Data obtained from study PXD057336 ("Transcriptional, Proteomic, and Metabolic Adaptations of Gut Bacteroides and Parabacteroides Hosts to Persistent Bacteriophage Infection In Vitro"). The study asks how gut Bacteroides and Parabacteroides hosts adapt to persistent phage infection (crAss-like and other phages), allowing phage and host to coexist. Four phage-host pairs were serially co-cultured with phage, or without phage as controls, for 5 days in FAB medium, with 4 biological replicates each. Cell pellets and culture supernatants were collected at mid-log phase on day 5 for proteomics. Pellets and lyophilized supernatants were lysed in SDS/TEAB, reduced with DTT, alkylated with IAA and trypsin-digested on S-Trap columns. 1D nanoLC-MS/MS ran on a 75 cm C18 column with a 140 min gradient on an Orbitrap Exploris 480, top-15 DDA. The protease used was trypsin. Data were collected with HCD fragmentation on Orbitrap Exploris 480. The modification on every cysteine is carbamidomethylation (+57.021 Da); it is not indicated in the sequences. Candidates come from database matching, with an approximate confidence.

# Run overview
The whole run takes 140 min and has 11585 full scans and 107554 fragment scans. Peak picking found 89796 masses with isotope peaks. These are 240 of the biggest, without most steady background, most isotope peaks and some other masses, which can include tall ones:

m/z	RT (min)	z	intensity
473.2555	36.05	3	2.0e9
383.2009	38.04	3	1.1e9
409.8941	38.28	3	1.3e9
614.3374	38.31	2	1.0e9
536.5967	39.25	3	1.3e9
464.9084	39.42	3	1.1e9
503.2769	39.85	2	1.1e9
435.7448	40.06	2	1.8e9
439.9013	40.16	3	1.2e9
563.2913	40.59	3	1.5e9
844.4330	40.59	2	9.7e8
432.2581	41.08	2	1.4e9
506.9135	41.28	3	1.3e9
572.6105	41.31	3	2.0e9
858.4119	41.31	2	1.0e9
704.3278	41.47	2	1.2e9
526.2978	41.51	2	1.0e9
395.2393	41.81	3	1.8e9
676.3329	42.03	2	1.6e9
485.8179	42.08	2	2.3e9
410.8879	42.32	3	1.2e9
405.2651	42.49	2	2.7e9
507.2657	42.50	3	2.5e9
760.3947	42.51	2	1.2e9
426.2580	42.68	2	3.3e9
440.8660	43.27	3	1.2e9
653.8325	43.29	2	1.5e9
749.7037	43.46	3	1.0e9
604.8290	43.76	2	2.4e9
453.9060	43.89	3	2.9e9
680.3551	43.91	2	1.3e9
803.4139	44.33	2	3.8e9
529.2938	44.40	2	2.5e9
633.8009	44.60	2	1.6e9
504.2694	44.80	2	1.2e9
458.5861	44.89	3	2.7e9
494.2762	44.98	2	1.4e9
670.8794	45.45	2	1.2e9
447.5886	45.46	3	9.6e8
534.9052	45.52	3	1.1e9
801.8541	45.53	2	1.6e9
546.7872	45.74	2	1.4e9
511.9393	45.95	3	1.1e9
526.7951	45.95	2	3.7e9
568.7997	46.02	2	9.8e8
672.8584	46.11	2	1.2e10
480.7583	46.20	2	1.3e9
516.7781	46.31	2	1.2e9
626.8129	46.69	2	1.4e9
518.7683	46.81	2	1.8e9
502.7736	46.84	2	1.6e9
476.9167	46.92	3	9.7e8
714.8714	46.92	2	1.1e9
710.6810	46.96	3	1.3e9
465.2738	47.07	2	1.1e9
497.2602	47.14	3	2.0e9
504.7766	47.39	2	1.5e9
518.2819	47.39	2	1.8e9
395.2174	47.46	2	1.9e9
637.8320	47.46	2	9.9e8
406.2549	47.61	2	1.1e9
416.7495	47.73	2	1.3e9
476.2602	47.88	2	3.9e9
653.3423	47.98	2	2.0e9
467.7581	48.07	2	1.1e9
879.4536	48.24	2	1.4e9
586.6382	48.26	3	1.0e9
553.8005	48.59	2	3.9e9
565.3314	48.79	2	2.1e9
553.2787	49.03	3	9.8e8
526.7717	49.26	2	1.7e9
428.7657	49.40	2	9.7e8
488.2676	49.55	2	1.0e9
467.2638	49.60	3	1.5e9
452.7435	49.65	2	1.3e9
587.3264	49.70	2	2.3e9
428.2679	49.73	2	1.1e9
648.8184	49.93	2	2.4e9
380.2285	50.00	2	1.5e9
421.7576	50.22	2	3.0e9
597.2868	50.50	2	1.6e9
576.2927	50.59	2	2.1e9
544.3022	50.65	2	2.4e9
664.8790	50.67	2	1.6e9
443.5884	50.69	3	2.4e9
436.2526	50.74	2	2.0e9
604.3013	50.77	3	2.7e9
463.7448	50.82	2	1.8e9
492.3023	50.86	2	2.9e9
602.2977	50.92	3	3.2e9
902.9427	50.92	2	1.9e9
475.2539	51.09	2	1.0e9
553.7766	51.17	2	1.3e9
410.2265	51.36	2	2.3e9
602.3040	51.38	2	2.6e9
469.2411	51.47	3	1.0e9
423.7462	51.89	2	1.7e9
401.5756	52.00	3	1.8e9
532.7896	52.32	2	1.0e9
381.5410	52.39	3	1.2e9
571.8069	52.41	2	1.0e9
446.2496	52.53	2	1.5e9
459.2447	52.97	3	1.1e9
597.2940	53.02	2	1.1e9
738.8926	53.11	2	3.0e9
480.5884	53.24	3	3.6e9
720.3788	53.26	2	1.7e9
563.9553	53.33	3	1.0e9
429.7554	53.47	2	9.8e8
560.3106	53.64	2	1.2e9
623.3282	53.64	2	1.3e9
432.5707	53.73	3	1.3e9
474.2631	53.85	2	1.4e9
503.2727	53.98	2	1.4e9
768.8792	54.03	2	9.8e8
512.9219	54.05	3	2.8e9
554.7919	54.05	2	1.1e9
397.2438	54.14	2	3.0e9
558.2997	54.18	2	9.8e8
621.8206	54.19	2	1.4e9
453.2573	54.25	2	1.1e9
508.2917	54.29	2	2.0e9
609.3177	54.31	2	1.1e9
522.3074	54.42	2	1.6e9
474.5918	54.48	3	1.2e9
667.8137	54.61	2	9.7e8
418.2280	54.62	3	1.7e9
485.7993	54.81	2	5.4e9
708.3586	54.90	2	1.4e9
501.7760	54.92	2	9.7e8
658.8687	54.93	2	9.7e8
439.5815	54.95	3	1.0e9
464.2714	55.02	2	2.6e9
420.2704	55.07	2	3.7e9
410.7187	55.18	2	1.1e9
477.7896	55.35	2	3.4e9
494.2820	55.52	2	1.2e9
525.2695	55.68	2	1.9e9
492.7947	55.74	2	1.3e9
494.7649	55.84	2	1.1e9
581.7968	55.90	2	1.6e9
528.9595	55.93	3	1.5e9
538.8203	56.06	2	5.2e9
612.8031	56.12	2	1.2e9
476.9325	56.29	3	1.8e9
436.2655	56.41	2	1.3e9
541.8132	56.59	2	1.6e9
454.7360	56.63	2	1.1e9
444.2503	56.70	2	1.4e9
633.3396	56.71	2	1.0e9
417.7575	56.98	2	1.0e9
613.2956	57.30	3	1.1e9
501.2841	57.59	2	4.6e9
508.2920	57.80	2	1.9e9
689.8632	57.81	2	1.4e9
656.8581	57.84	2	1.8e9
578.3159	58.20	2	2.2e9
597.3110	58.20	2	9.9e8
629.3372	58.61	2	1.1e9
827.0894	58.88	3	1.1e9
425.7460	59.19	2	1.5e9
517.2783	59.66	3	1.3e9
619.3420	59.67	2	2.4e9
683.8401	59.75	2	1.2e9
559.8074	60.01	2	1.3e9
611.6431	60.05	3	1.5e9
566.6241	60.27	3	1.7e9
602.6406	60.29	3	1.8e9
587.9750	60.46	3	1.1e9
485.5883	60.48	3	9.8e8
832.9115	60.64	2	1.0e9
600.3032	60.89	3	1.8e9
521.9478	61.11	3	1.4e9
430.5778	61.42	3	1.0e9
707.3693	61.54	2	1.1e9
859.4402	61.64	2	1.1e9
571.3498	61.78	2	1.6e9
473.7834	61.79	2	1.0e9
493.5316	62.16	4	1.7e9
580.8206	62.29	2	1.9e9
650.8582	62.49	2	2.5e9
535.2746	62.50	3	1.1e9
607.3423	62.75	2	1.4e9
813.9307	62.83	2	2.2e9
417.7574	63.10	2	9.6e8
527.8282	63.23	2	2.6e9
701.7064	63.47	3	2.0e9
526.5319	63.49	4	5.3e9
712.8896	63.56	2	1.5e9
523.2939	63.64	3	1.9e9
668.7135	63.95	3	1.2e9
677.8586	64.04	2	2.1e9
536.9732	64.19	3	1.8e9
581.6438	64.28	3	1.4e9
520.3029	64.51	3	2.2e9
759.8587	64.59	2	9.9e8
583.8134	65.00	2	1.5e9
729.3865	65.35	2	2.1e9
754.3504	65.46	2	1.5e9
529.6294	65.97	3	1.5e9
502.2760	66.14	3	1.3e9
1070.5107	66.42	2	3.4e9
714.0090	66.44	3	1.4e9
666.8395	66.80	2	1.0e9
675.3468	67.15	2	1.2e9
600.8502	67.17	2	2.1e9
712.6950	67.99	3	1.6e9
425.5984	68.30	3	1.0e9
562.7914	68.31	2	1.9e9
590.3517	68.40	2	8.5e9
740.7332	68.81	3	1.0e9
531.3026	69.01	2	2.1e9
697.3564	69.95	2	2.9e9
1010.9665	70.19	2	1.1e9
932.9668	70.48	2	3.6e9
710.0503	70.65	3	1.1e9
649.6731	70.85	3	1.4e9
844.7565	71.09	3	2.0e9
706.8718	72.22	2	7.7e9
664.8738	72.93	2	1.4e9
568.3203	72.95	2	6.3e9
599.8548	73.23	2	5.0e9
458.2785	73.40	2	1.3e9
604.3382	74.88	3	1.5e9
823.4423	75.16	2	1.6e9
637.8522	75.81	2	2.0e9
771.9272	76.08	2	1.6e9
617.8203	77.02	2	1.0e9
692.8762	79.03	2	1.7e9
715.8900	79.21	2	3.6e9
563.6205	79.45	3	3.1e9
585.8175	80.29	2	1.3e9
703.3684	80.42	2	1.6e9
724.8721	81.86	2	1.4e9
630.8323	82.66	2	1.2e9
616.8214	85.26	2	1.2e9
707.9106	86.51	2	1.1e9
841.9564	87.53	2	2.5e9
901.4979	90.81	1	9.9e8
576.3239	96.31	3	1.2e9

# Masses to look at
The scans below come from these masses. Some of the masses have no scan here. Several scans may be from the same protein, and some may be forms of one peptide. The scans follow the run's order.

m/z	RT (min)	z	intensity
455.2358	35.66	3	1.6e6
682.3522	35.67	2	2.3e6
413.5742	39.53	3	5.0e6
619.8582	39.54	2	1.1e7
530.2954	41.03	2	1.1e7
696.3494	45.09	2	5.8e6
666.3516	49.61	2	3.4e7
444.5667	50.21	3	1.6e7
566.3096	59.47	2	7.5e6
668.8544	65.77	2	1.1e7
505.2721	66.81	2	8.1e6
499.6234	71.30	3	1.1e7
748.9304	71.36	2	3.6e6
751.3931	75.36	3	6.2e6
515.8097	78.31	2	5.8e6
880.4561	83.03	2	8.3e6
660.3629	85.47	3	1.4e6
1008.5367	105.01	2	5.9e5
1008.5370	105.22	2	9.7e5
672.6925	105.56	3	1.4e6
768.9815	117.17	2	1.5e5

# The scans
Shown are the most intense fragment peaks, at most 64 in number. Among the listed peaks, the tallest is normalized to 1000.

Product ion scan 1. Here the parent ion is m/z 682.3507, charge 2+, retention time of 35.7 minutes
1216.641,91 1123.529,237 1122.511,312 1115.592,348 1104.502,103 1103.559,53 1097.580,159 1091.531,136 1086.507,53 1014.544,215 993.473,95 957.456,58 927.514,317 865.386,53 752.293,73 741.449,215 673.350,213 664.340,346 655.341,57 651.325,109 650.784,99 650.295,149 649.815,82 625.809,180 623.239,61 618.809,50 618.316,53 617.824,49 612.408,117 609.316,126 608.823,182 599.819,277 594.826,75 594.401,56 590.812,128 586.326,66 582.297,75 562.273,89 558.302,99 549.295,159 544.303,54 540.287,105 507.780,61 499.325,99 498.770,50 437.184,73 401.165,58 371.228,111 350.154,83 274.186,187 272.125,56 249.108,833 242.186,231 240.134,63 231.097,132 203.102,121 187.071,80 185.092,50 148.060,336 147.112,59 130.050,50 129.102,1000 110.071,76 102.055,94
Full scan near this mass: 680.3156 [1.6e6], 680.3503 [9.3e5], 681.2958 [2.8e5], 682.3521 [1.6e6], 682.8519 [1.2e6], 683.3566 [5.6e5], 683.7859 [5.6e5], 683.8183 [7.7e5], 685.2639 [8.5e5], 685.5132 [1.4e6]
Leading candidate: LKEKLEGESTTE, 99%
Source protein: DUF6965 domain-containing protein (DW712_11780, A0A414LA38, Bacteroides intestinalis)
Matched peaks:
148.06 y1 +E
249.11 y2 +T
350.15 y3 +T
437.18 y4 +S
752.29 y7 +EGE
993.47 y9 +KL
1122.51 y10 +E
625.81 y11++ +K
242.19 b2 +LK
371.23 b3 +E
499.33 b4 +K
612.41 b5 +L
741.45 b6 +E
927.51 b8 +GE
1014.54 b9 +S
507.78 b9++
1115.59 b10 +T
558.30 b10++
1216.64 b11 +T
608.82 b11++
130.05 y1-H2O
231.10 y2-H2O
1104.50 y10-H2O
594.40 b5-H2O
498.77 b9-H2O++
1097.58 b10-H2O
549.30 b10-H2O++
599.82 b11-H2O++
673.35 p-H2O++
185.09 int TT-H2O
187.07 int EG
203.10 int TT
102.06 imm(E)

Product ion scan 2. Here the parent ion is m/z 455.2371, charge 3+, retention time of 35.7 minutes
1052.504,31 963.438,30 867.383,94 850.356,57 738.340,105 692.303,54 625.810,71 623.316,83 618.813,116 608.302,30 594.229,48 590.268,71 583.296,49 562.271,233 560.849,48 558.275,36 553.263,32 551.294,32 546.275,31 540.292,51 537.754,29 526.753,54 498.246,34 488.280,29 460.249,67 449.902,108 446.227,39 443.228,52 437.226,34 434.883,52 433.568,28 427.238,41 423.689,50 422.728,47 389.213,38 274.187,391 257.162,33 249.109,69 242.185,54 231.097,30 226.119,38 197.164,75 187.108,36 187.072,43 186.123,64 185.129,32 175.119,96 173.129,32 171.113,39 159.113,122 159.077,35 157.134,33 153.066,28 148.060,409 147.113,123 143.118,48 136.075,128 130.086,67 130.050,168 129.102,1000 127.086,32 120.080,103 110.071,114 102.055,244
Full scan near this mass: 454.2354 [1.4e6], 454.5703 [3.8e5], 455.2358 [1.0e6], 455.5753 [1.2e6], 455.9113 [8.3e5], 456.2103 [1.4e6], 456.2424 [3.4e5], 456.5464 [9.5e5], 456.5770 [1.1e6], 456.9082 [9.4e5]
Same neutral mass as scan 1, at another charge and at about the same time. Shared peaks include that scan's b2, y1, y2 and y11++.
Leading candidate: LKEKLEGESTTE, 90%
Source protein: DUF6965 domain-containing protein (DW712_11780, A0A414LA38, Bacteroides intestinalis)
Matched peaks:
148.06 y1 +E
249.11 y2 +T
625.81 y11++
242.19 b2 +LK
130.05 y1-H2O
231.10 y2-H2O
102.06 imm(E)
Probable second peptide in the scan: KIAGKEDYADVR, 3+, precursor 455.58. Ions: y1 175.12, y2 274.19, y3 389.21, y4 460.25, y5 623.32, y6 738.34, y7 867.38, y9 1052.50

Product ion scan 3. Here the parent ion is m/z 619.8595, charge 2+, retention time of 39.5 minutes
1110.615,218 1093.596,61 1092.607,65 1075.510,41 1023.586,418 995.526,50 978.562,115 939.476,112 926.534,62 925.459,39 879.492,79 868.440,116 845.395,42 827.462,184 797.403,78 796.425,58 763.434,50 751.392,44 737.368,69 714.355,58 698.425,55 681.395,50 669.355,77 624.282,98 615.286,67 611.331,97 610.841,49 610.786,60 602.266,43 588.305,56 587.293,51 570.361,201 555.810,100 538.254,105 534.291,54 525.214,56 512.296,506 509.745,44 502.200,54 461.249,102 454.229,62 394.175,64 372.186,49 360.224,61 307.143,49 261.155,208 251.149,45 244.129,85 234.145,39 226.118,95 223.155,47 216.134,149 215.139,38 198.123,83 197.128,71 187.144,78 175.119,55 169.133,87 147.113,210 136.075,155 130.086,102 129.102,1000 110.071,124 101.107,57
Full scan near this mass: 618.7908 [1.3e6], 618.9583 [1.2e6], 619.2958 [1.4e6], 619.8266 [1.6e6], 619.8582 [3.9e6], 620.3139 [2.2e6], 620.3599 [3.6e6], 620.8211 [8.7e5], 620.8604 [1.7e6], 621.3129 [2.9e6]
Leading candidate: KSPVEQPLVNK, 99%
Source protein: D-lactate dehydrogenase (cytochrome) (DWZ95_09935, A0A415N9S9, Bacteroides intestinalis)
Matched peaks:
147.11 y1 +K
261.16 y2 +N
360.22 y3 +V
570.36 y5 +PL
698.43 y6 +Q
827.46 y7 +E
926.53 y8 +V
1023.59 y9 +P
512.30 y9++
1110.62 y10 +S
555.81 y10++
216.13 b2 +KS
669.36 b6
879.49 b8 +PL
978.56 b9 +V
1092.61 b10 +N
129.10 y1-H2O
130.09 y1-NH3
244.13 y2-NH3
681.40 y6-NH3
1093.60 y10-NH3
198.12 b2-H2O
101.11 a1
169.13 int PV-CO
197.13 int PV
226.12 int QP
454.23 int PVEQ
Probable second peptide in the scan: GDKAAAESYLSK, 2+, precursor 620.32. Ions: y2 234.15, b4 372.19, y7 797.40, y8 868.44, y9 939.48

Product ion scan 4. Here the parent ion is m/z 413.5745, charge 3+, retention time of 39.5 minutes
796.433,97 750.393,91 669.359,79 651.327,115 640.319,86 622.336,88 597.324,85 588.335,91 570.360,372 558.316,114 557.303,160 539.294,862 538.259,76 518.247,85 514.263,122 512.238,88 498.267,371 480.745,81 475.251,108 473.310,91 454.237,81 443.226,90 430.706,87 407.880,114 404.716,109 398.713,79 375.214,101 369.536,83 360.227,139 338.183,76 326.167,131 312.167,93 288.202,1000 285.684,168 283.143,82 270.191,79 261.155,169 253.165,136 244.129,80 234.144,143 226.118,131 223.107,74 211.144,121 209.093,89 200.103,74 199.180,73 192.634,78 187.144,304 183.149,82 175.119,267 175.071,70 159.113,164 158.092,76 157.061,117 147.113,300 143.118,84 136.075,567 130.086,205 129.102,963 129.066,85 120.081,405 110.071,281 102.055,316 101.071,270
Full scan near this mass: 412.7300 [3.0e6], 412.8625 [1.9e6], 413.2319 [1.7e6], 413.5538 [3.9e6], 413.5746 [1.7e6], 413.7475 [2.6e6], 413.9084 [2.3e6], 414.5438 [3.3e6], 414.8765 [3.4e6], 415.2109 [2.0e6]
The same neutral mass as scan 3, in a different charge state and at about the same time. Recurring here: scan 3's b6, y1, y2, y3 and y5.
Leading candidate: KSPVEQPLVNK, 90%
Source protein: D-lactate dehydrogenase (cytochrome) (DWZ95_09935, A0A415N9S9, Bacteroides intestinalis)
Matched peaks:
147.11 y1 +K
261.16 y2 +N
360.23 y3 +V
473.31 y4 +L
570.36 y5 +P
285.68 y5++
669.36 b6
129.10 y1-H2O
130.09 y1-NH3
244.13 y2-NH3
101.07 imm(Q)
102.06 imm(E)
Probable second peptide in the scan: DKAQAHIEAGAK, 3+, precursor 413.55. Ions: b4 443.23, y5 475.25, b5 514.26, y6 588.34, y8 796.43

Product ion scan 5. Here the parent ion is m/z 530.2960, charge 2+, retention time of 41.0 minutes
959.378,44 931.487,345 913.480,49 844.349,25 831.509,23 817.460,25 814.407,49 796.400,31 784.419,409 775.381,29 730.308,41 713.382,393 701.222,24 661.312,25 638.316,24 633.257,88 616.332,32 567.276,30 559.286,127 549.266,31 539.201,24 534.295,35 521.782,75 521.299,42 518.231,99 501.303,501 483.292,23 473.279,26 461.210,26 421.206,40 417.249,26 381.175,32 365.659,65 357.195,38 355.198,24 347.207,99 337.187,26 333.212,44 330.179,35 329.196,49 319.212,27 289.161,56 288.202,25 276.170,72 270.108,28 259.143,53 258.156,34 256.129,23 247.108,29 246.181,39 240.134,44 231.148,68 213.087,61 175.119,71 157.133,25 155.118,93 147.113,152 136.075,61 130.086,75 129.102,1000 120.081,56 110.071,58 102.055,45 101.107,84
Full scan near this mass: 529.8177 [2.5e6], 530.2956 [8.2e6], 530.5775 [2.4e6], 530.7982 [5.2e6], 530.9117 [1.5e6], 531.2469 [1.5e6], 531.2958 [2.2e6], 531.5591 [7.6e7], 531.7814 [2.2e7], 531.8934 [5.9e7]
Leading candidate: KFAPDPASVK, 99%
Source protein: D-lactate dehydrogenase (cytochrome) (DWZ95_09935, A0A415N9S9, Bacteroides intestinalis)
Matched peaks:
147.11 y1 +K
246.18 y2 +V
333.21 y3 +S
501.30 y5 +PA
616.33 y6 +D
713.38 y7 +P
357.20 y7++
784.42 y8 +A
931.49 y9 +F
276.17 b2 +KF
347.21 b3 +A
559.29 b5 +PD
814.41 b8 +PAS
913.48 b9 +V
129.10 y1-H2O
130.09 y1-NH3
483.29 y5-H2O
258.16 b2-H2O
259.14 b2-NH3
329.20 b3-H2O
330.18 b3-NH3
796.40 b8-H2O
101.11 a1
319.21 a3
521.78 p-NH3++
213.09 int PD
256.13 int PAS
355.20 int PASV
381.18 int APDP
567.28 int PDPASV
120.08 imm(F)

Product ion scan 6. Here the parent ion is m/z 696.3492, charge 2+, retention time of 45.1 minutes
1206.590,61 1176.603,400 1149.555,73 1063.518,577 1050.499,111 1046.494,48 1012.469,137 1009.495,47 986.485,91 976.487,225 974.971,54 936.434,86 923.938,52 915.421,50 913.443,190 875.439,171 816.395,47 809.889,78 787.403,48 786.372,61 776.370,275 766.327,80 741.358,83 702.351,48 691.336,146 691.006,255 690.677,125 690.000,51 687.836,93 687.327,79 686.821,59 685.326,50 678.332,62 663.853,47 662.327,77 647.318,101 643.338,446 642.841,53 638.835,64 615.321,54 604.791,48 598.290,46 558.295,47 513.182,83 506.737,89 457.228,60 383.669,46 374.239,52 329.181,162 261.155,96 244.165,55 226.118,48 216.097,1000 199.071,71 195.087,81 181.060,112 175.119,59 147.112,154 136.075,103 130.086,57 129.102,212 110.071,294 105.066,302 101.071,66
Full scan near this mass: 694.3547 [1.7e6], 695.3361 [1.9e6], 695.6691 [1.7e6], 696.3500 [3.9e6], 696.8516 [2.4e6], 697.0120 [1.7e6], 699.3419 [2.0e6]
Leading candidate: SQLSTVNCQLNK, 99%
Source protein: D-lactate dehydrogenase (cytochrome) (DWZ95_09935, A0A415N9S9, Bacteroides intestinalis)
Matched peaks:
147.11 y1 +K
261.16 y2 +N
374.24 y3 +L
662.33 y5 +CQ
776.37 y6 +N
875.44 y7 +V
976.49 y8 +T
1063.52 y9 +S
1176.60 y10 +L
216.10 b2 +SQ
329.18 b3 +L
129.10 y1-H2O
130.09 y1-NH3
1046.49 y9-NH3
199.07 b2-NH3
687.84 p-NH3++
101.07 imm(Q)
Probable second peptide in the scan: HGASCPVGLGVSCSADRNIK, 3+, precursor 695.67. Ions: b2 195.09, b5 513.18, b8 766.33, b10 936.43, y9 1050.50, y11 1206.59

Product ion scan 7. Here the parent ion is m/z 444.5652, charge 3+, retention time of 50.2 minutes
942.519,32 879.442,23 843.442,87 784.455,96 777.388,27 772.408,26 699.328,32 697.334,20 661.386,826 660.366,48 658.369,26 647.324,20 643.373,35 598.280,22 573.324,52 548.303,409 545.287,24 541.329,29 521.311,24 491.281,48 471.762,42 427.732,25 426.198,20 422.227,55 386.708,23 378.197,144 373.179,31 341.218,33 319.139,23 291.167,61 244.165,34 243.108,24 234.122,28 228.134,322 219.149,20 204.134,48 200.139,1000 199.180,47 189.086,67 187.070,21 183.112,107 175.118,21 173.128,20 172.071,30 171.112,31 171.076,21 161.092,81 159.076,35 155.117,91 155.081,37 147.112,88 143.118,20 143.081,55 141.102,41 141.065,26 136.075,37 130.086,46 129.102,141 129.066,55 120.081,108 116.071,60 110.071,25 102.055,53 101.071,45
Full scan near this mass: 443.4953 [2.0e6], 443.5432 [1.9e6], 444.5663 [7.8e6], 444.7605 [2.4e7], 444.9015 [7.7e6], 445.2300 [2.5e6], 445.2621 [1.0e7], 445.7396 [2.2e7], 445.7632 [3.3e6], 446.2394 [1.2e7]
Leading candidate: AGNFVANHFAGVK, 99%
Source protein: D-lactate dehydrogenase (cytochrome) (DWZ95_09935, A0A415N9S9, Bacteroides intestinalis)
Matched peaks:
147.11 y1 +K
521.31 y5
658.37 y6 +H
772.41 y7 +N
386.71 y7++
843.44 y8 +A
422.23 y8++
942.52 y9 +V
471.76 y9++
545.29 y10++ +F
129.07 b2 +AG
243.11 b3 +N
129.10 y1-H2O
130.09 y1-NH3
378.20 y7-NH3++
101.07 a2
110.07 imm(H)
120.08 imm(F)
Probable second peptide in the scan: NIIGISSGK, 2+, precursor 444.76. Ions: y2 204.13, b2 228.13, y3 291.17, b3 341.22, y5 491.28, y6 548.30, y7 661.39

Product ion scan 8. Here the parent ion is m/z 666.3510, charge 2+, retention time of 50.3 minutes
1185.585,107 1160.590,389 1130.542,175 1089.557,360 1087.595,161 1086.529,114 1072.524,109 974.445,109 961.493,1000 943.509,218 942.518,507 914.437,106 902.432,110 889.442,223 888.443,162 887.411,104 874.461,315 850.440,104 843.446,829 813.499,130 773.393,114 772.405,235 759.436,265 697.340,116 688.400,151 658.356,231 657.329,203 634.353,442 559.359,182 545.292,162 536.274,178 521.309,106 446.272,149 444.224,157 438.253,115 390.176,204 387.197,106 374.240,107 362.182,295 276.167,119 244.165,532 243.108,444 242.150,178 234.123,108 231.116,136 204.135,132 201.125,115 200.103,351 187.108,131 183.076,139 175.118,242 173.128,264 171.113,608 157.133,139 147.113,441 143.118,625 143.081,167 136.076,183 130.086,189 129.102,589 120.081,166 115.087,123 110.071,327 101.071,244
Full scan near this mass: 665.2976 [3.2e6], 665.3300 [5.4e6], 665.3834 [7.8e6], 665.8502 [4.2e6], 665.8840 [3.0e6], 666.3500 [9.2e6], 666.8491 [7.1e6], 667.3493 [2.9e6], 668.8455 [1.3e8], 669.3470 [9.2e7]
The same neutral mass as scan 7, at another charge and at about the same time. Shared peaks include that scan's b3, y1, y5, y6, y7, y8, y9 and y10++.
Leading candidate: AGNFVANHFAGVK, 90%
Source protein: D-lactate dehydrogenase (cytochrome) (DWZ95_09935, A0A415N9S9, Bacteroides intestinalis)
Matched peaks:
147.11 y1 +K
374.24 y4 +AGV
521.31 y5 +F
658.36 y6 +H
772.41 y7 +N
843.45 y8 +A
942.52 y9 +V
545.29 y10++ +F
243.11 b3 +AGN
390.18 b4 +F
1086.53 b11
1185.59 b12 +V
129.10 y1-H2O
130.09 y1-NH3
101.07 a2
362.18 a4
657.33 p-H2O++
110.07 imm(H)
120.08 imm(F)
Probable second peptide in the scan: AVAQSDAELAVTR, 2+, precursor 665.85. Ions: b2 171.11, y1 175.12, b3 242.15, y2 276.17, y4 446.27, y5 559.36, y6 688.40, y7 759.44, y8 874.46, y9 961.49, y10 1089.56, y11 1160.59

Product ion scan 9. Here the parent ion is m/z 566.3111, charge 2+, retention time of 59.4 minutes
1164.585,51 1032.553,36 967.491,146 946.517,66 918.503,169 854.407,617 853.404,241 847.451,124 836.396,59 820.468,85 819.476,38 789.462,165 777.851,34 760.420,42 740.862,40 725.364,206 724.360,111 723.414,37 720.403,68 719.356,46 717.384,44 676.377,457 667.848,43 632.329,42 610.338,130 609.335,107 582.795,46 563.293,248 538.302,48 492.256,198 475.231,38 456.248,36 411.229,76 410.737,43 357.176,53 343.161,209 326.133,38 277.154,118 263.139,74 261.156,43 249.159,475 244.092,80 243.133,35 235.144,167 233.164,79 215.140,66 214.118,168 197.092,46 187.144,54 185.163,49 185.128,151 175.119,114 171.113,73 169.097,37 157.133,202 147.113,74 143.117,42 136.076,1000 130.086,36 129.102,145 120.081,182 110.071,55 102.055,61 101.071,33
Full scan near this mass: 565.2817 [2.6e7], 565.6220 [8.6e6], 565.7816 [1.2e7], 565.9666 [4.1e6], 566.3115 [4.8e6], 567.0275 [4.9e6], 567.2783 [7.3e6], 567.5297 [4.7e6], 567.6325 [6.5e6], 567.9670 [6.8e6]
Leading candidate: VNEILAPYGR, 99%
Source protein: D-lactate dehydrogenase (cytochrome) (DWZ95_09935, A0A415N9S9, Bacteroides intestinalis)
Matched peaks:
175.12 y1 +R
492.26 y4 +PYG
563.29 y5 +A
676.38 y6 +L
789.46 y7 +I
918.50 y8 +E
1032.55 y9 +N
214.12 b2 +VN
343.16 b3 +E
456.25 b4 +I
475.23 y4-NH3
197.09 b2-NH3
326.13 b3-NH3
357.18 int NEI
102.06 imm(E)
136.08 imm(Y)
Probable second peptide in the scan: YLEDASYLR, 2+, precursor 565.28. Ions: b2 277.15, y4 538.30, y5 609.34, y6 724.36, y7 853.40

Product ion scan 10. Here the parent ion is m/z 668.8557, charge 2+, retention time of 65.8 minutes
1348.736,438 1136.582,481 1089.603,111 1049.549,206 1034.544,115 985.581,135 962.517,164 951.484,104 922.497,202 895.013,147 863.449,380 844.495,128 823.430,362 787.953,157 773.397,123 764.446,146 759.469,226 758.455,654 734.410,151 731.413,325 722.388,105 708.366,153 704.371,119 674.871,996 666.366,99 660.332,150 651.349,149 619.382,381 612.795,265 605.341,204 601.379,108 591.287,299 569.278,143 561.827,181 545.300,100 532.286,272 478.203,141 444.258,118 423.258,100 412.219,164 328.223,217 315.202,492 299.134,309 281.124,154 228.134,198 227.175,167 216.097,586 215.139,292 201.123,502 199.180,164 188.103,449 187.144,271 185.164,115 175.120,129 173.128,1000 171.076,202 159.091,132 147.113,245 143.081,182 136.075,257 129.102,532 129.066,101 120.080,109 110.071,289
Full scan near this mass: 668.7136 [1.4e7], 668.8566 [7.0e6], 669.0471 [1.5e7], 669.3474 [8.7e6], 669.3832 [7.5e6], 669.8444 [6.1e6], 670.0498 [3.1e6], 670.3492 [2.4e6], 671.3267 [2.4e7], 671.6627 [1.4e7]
Leading candidate: SLSSVEDPVYLK, 99%
Source protein: D-lactate dehydrogenase (cytochrome) (DWZ95_09935, A0A415N9S9, Bacteroides intestinalis)
Matched peaks:
147.11 y1 +K
423.26 y3 +YL
619.38 y5 +PV
734.41 y6 +D
863.45 y7 +E
962.52 y8 +V
1049.55 y9 +S
1136.58 y10 +S
201.12 b2 +SL
129.10 y1-H2O
173.13 a2
136.08 imm(Y)
Probable second peptide in the scan: NTTIIIPEHNIPAFKPAK, 3+, precursor 668.71. Ions: b2 216.10, y3 315.20, y7 758.46, y9 985.58, y12 1348.74

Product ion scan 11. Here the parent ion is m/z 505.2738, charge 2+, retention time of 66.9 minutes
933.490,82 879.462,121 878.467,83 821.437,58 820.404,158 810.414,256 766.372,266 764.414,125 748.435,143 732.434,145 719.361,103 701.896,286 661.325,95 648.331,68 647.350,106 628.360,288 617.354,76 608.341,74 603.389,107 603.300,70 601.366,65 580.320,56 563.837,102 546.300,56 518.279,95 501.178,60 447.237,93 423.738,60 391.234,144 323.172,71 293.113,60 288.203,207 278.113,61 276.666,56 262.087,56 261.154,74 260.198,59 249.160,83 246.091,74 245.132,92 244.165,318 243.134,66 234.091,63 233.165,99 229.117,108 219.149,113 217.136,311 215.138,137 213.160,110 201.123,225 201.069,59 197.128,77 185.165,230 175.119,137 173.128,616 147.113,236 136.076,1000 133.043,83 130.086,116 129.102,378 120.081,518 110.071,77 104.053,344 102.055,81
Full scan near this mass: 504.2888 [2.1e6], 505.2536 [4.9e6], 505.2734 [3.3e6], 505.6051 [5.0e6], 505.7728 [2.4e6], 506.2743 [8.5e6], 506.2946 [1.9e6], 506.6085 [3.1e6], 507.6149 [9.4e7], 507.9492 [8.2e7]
Leading candidate: GGYEVIFPK, 90%
Source protein: D-lactate dehydrogenase (cytochrome) (DWZ95_09935, A0A415N9S9, Bacteroides intestinalis)
Matched peaks:
147.11 y1 +K
244.17 y2 +P
391.23 y3 +F
603.39 y5 +VI
732.43 y6 +E
278.11 b3 +GGY
766.37 b7
129.10 y1-H2O
130.09 y1-NH3
878.47 y7-NH3
102.06 imm(E)
120.08 imm(F)
136.08 imm(Y)

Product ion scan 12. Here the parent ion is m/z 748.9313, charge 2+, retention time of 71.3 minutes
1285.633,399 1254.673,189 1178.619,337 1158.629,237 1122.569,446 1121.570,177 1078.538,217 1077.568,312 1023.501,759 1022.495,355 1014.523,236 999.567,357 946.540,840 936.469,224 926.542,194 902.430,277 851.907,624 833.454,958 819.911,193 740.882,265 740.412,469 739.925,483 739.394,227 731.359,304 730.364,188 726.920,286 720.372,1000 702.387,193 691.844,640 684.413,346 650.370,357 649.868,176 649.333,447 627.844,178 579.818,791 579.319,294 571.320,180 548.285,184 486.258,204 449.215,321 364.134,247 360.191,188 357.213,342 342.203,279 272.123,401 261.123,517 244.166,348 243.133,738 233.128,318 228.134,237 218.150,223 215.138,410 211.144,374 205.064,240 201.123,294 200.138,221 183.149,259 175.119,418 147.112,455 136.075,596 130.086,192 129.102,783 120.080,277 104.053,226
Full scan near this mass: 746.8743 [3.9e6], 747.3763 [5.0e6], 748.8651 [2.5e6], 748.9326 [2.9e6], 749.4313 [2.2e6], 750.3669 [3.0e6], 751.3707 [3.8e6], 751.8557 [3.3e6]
Leading candidate: ELVRPFAIPTPTR, 99%
Source protein: Hydrogen peroxide-inducible genes activator (DWX27_01470, A0A3E4KRN6, Bacteroides intestinalis)
Matched peaks:
175.12 y1 +R
571.32 y5
684.41 y6 +I
999.57 y9 +PFA
243.13 b2 +EL
342.20 b3 +V
926.54 b8
215.14 a2
739.93 p-H2O++
740.41 p-NH3++
120.08 imm(F)
Probable second peptide in the scan: M(+15.99)GNTMLLATVCAAK, 2+, precursor 748.87. Ions: y1 147.11, b2 205.06, y2 218.15, y4 449.22, y5 548.29, y6 649.33, y7 720.37, y8 833.45, y9 946.54, y11 1178.62

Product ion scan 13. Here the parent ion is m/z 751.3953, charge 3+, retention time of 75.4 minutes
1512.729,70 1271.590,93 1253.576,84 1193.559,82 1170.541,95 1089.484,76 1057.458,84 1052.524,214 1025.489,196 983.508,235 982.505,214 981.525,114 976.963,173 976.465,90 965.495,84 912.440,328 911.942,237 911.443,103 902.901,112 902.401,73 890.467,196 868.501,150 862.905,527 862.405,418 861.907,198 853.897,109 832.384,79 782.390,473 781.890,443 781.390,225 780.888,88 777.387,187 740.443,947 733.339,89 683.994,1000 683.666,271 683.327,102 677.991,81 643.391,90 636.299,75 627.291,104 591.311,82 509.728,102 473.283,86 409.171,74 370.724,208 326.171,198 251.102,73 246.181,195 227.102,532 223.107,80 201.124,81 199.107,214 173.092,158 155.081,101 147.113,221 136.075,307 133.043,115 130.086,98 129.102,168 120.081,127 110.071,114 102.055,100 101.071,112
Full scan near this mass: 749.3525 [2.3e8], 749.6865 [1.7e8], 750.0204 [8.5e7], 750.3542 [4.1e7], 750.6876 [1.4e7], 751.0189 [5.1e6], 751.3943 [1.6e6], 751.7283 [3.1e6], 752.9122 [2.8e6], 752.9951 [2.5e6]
Leading candidate: YSISPDHEQITLQPGIIGQR, 90%
Source protein: D-lactate dehydrogenase (cytochrome) (DWZ95_09935, A0A415N9S9, Bacteroides intestinalis)
Matched peaks:
473.28 y4
643.39 y6 +GI
740.44 y7 +P
370.72 y7++
868.50 y8 +Q
251.10 b2 +YS
1057.46 b9
1170.54 b10 +I
1271.59 b11 +T
636.30 b11++
1512.73 b13 +LQ
1253.58 b11-H2O
627.29 b11-H2O++
223.11 a2
101.07 imm(Q)
102.06 imm(E)
110.07 imm(H)
136.08 imm(Y)
Probable second peptide in the scan: M(+15.99)KAEEQVADAISYDDAVAALK, 3+, precursor 752.03. Ions: y1 147.11, b7 832.38, y9 965.50, y10 1052.52, b10 1089.48

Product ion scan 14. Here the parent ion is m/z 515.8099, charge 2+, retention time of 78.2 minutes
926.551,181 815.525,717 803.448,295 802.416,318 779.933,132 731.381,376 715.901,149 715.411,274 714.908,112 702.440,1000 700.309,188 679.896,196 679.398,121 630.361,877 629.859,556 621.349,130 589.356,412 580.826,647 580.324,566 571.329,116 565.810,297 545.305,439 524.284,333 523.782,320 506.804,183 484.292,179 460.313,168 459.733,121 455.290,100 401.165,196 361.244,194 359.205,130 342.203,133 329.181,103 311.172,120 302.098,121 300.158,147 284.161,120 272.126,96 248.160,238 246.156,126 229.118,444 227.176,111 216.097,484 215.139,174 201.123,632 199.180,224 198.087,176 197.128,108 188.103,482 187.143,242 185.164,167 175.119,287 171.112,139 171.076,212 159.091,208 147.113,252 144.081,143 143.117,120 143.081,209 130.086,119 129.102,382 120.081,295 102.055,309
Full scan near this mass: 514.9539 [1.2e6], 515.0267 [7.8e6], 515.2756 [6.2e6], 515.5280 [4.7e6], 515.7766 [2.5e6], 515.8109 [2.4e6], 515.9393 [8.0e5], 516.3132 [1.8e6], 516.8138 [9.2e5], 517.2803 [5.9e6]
Leading candidate: NTLLEVLTK, 99%
Source protein: Hydrogen peroxide-inducible genes activator (DWX27_01470, A0A3E4KRN6, Bacteroides intestinalis)
Matched peaks:
147.11 y1 +K
248.16 y2 +T
361.24 y3 +L
460.31 y4 +V
589.36 y5 +E
702.44 y6 +L
815.53 y7 +L
216.10 b2 +NT
329.18 b3 +L
129.10 y1-H2O
130.09 y1-NH3
198.09 b2-H2O
311.17 b3-H2O
188.10 a2
506.80 p-H2O++
342.20 int LEV
102.06 imm(E)

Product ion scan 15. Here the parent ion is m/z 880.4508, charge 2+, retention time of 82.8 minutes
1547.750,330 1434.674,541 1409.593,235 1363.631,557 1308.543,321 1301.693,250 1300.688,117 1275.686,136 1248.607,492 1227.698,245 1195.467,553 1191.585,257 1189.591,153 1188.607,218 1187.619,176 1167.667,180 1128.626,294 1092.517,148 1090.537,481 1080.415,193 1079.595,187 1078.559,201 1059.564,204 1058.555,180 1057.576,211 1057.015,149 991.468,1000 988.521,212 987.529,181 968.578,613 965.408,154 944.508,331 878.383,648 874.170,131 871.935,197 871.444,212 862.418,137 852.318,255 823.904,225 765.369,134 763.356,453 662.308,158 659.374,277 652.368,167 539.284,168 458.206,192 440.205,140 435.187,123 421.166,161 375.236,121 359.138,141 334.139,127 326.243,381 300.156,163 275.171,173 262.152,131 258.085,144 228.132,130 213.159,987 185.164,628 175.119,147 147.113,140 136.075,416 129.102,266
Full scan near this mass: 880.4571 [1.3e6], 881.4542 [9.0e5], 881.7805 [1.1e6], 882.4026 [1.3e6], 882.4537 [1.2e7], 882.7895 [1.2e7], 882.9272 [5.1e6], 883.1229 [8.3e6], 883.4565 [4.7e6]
Leading candidate: IVLADGTVLDTGDDISR, 90%
Source protein: D-lactate dehydrogenase (cytochrome) (DWZ95_09935, A0A415N9S9, Bacteroides intestinalis)
Matched peaks:
175.12 y1 +R
262.15 y2 +S
375.24 y3 +I
662.31 y6 +GDD
763.36 y7 +T
878.38 y8 +D
991.47 y9 +L
1090.54 y10 +V
1191.59 y11 +T
1248.61 y12 +G
1363.63 y13 +D
1434.67 y14 +A
1547.75 y15 +L
213.16 b2 +IV
326.24 b3 +L
765.37 y15-H2O++
652.37 b7-H2O
185.16 a2
871.44 p-H2O++
871.94 p-NH3++
300.16 int LAD

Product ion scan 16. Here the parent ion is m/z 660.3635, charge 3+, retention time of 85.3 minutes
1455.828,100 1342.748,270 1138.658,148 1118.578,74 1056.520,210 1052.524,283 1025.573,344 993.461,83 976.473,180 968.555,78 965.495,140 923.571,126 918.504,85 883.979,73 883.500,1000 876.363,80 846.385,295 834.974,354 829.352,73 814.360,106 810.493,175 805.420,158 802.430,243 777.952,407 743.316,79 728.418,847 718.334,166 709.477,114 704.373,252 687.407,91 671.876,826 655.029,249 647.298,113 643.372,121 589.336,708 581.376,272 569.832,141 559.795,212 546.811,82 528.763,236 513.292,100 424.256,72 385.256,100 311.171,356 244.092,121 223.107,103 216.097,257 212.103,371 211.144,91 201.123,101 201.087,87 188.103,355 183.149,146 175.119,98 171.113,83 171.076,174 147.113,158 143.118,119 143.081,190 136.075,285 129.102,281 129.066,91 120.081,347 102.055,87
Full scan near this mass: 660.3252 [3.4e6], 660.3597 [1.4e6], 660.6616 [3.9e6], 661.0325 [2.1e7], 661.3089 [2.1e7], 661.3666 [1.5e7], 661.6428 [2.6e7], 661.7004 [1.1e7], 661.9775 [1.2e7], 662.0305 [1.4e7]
Leading candidate: NFKPLPLIPIDEASPAEK, 60%
Source protein: D-lactate dehydrogenase (cytochrome) (DWZ95_09935, A0A415N9S9, Bacteroides intestinalis), if the peptide is right
Matched peaks:
147.11 y1 +K
846.39 y8
1056.52 y10 +PI
528.76 y10++
810.49 b7
923.57 b8 +I
129.10 y1-H2O
829.35 y8-NH3
102.06 imm(E)
120.08 imm(F)
Probable second peptide in the scan: NTPNVIGFLGGSDKPVPLR, 3+, precursor 661.03. Ions: y1 175.12, b2 216.10, y3 385.26, y5 581.38, y9 968.56, y10 1025.57, y11 1138.66, y13 1342.75, y14 1455.83

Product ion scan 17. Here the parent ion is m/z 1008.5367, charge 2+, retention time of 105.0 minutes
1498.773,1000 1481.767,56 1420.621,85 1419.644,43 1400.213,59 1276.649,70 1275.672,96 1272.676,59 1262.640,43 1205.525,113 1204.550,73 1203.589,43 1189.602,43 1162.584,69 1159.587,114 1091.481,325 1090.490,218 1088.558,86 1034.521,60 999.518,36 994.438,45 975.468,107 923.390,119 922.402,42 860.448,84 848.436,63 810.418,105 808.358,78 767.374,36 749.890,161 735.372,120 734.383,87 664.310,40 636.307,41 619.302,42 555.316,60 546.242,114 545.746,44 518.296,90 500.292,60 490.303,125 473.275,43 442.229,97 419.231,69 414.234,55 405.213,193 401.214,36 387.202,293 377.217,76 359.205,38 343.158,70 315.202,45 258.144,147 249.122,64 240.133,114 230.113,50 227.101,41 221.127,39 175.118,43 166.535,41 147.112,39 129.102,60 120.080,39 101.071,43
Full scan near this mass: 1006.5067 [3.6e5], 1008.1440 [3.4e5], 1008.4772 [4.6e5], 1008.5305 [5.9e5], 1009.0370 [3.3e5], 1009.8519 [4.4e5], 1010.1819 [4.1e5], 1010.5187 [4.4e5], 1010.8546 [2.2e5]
Leading candidate: GVTFIPELAIDQLNETQK, 99%
Source protein: Hydrogen peroxide-inducible genes activator (DWX27_01470, A0A3E4KRN6, Bacteroides intestinalis)
Matched peaks:
147.11 y1 +K
619.30 y5
860.45 y7 +QL
975.47 y8 +D
1088.56 y9 +I
1159.59 y10 +A
1272.68 y11 +L
1498.77 y13 +PE
749.89 y13++
258.14 b3 +GVT
405.21 b4 +F
518.30 b5 +I
240.13 b3-H2O
387.20 b4-H2O
500.29 b5-H2O
129.10 a2
377.22 a4
490.30 a5
999.52 p-H2O++
221.13 int TF-CO
227.10 int PE
230.11 int TQ
249.12 int TF
101.07 imm(Q)
120.08 imm(F)
Probable second peptide in the scan: VADGVISTSEMIGQTLGSANPANGDDAFQR, 3+, precursor 1007.81. Ions: y1 175.12, b4 343.16, b5 442.23, b6 555.32, y5 636.31, y7 808.36, y8 922.40, y10 1090.49, b12 1203.59

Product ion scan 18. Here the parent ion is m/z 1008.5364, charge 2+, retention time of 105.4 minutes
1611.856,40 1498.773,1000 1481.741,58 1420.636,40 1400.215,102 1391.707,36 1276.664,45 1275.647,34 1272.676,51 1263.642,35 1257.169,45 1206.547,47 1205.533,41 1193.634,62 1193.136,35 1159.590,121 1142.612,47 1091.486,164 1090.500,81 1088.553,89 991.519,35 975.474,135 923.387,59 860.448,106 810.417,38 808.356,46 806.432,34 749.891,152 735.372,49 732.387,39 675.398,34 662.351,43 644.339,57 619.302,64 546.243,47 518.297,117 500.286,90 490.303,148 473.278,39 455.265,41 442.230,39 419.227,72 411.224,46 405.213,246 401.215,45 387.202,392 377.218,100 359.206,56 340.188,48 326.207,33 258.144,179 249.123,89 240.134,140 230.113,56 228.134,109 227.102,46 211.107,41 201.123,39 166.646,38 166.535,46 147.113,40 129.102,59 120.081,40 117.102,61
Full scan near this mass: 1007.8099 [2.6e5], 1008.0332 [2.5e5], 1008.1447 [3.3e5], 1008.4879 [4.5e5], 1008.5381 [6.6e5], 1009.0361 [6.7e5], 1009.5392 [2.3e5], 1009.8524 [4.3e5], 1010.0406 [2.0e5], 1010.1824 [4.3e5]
The same precursor as scan 17 and at about the same time. The peaks in common include scan 17's y5, y7, y8, y9, y10, y11, y13 and y13++.
Leading candidate: GVTFIPELAIDQLNETQK, 99%
Source protein: Hydrogen peroxide-inducible genes activator (DWX27_01470, A0A3E4KRN6, Bacteroides intestinalis)
Matched peaks:
147.11 y1 +K
619.30 y5
732.39 y6 +L
860.45 y7 +Q
975.47 y8 +D
1088.55 y9 +I
1159.59 y10 +A
1272.68 y11 +L
1498.77 y13 +PE
749.89 y13++
1611.86 y14 +I
806.43 y14++
258.14 b3 +GVT
405.21 b4 +F
518.30 b5 +I
1481.74 y13-NH3
240.13 b3-H2O
387.20 b4-H2O
500.29 b5-H2O
129.10 a2
377.22 a4
490.30 a5
201.12 int VT
227.10 int PE
228.13 int LN
230.11 int TQ
249.12 int TF
340.19 int IPE
411.22 int PELA
120.08 imm(F)

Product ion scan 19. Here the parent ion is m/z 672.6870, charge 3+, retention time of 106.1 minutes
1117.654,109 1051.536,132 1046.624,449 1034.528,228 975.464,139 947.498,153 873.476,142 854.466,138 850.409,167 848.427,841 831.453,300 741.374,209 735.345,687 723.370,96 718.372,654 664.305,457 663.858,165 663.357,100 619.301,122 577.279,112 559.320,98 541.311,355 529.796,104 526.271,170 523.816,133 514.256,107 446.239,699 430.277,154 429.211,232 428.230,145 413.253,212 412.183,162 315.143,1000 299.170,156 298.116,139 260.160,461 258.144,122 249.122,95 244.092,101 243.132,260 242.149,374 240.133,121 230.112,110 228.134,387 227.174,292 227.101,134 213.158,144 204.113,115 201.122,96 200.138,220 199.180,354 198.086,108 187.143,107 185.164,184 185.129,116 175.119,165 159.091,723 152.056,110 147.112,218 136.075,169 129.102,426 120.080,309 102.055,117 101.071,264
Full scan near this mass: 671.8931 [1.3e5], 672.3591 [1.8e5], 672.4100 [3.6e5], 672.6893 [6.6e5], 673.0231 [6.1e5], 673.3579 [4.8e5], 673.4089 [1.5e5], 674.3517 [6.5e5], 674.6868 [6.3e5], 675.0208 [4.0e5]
Leading candidate: ILQDNGVLQSVIASCLER with an M+1 precursor, 90%
Source protein: 3-deoxy-D-manno-octulosonate 8-phosphate phosphatase KdsC (DWX27_21055, A0A415NDG0, Bacteroides intestinalis)
Matched peaks:
175.12 y1 +R
577.28 y4 +CLE
664.31 y5 +S
735.35 y6 +A
848.43 y7 +I
947.50 y8 +V
1034.53 y9 +S
227.17 b2 +IL
723.37 b7-NH3
1051.54 b10-NH3
199.18 a2
101.07 imm(Q)
102.06 imm(E)

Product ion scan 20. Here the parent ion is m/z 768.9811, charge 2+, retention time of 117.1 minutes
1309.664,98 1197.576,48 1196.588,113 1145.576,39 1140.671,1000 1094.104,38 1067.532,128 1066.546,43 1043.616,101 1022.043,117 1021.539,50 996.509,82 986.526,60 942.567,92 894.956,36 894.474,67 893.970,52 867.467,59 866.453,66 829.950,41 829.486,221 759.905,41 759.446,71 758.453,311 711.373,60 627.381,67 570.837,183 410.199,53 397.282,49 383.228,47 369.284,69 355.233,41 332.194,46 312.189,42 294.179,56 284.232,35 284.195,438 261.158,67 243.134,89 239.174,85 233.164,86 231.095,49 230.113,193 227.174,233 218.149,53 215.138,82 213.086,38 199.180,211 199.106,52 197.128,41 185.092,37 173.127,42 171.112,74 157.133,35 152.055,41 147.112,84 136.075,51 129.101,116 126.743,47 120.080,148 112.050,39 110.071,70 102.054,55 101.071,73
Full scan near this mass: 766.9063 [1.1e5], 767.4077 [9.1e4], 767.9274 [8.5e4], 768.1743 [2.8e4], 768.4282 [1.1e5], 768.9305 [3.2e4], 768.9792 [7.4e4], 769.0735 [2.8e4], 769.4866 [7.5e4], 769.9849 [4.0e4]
Leading candidate: LGILPTIAPYLLPR, 50%; LAVLPTIAPYLLPR, 45%
Another sequence also explains some of the peaks.
Source protein: Hydrogen peroxide-inducible genes activator (DWX27_01470, A0A3E4KRN6, Bacteroides intestinalis), if the peptide is right
Matched peaks (first sequence):
758.45 y6
829.49 y7 +A
942.57 y8 +I
1043.62 y9 +T
1140.67 y10 +P
570.84 y10++
627.38 y11++ +L
171.11 b2 +LG
284.20 b3 +I
397.28 b4 +L
369.28 a4
197.13 int TI-H2O
199.11 int PT
199.18 int IL-CO
215.14 int TI
227.17 int IL
294.18 int LPT-H2O
312.19 int LPT
383.23 int PTIA
136.08 imm(Y)

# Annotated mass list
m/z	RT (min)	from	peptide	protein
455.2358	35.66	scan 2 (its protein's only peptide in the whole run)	LKEKLEGESTTE	DUF6965 domain-containing protein (A0A414LA38) (rests on one peptide)
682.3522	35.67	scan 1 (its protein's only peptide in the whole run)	LKEKLEGESTTE	DUF6965 domain-containing protein (A0A414LA38) (rests on one peptide)
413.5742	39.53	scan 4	KSPVEQPLVNK	D-lactate dehydrogenase (cytochrome) (A0A415N9S9)
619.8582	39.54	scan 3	KSPVEQPLVNK	D-lactate dehydrogenase (cytochrome) (A0A415N9S9)
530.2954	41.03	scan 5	KFAPDPASVK	D-lactate dehydrogenase (cytochrome) (A0A415N9S9)
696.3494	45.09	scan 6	SQLSTVNCQLNK	D-lactate dehydrogenase (cytochrome) (A0A415N9S9)
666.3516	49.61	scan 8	AGNFVANHFAGVK	D-lactate dehydrogenase (cytochrome) (A0A415N9S9)
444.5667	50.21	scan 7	AGNFVANHFAGVK	D-lactate dehydrogenase (cytochrome) (A0A415N9S9)
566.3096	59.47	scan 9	VNEILAPYGR	D-lactate dehydrogenase (cytochrome) (A0A415N9S9)
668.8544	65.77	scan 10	SLSSVEDPVYLK	D-lactate dehydrogenase (cytochrome) (A0A415N9S9)
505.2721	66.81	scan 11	GGYEVIFPK	D-lactate dehydrogenase (cytochrome) (A0A415N9S9)
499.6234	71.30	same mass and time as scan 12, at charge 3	ELVRPFAIPTPTR	Hydrogen peroxide-inducible genes activator (A0A3E4KRN6)
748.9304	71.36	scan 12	ELVRPFAIPTPTR	Hydrogen peroxide-inducible genes activator (A0A3E4KRN6)
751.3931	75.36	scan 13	YSISPDHEQITLQPGIIGQR	D-lactate dehydrogenase (cytochrome) (A0A415N9S9)
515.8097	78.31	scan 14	NTLLEVLTK	Hydrogen peroxide-inducible genes activator (A0A3E4KRN6)
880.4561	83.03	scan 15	IVLADGTVLDTGDDISR	D-lactate dehydrogenase (cytochrome) (A0A415N9S9)
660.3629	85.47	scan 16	NFKPLPLIPIDEASPAEK (uncertain)	D-lactate dehydrogenase (cytochrome) (A0A415N9S9), if the peptide is right
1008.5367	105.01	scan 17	GVTFIPELAIDQLNETQK	Hydrogen peroxide-inducible genes activator (A0A3E4KRN6)
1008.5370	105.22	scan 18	GVTFIPELAIDQLNETQK	Hydrogen peroxide-inducible genes activator (A0A3E4KRN6)
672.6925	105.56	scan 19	ILQDNGVLQSVIASCLER with an M+1 precursor	3-deoxy-D-manno-octulosonate 8-phosphate phosphatase KdsC (A0A415NDG0)
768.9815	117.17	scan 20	LGILPTIAPYLLPR (uncertain)	Hydrogen peroxide-inducible genes activator (A0A3E4KRN6), if the peptide is right

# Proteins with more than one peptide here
- Scans 3, 4, 5, 6, 7, 8, 9, 10, 11, 13 and 15: 9 peptides of D-lactate dehydrogenase (cytochrome) (DWZ95_09935, A0A415N9S9, Bacteroides intestinalis). These scans cover residues 98-137, 169-185, 319-330, 657-669, 720-731, 748-758 and 766-774 of its 971 residues. Scan 16 may belong here too.
- Scans 12, 14, 17 and 18: 3 peptides of Hydrogen peroxide-inducible genes activator (DWX27_01470, A0A3E4KRN6, Bacteroides intestinalis). These scans cover residues 237-267 and 280-288 of its 308 residues. Scan 20 may belong here too.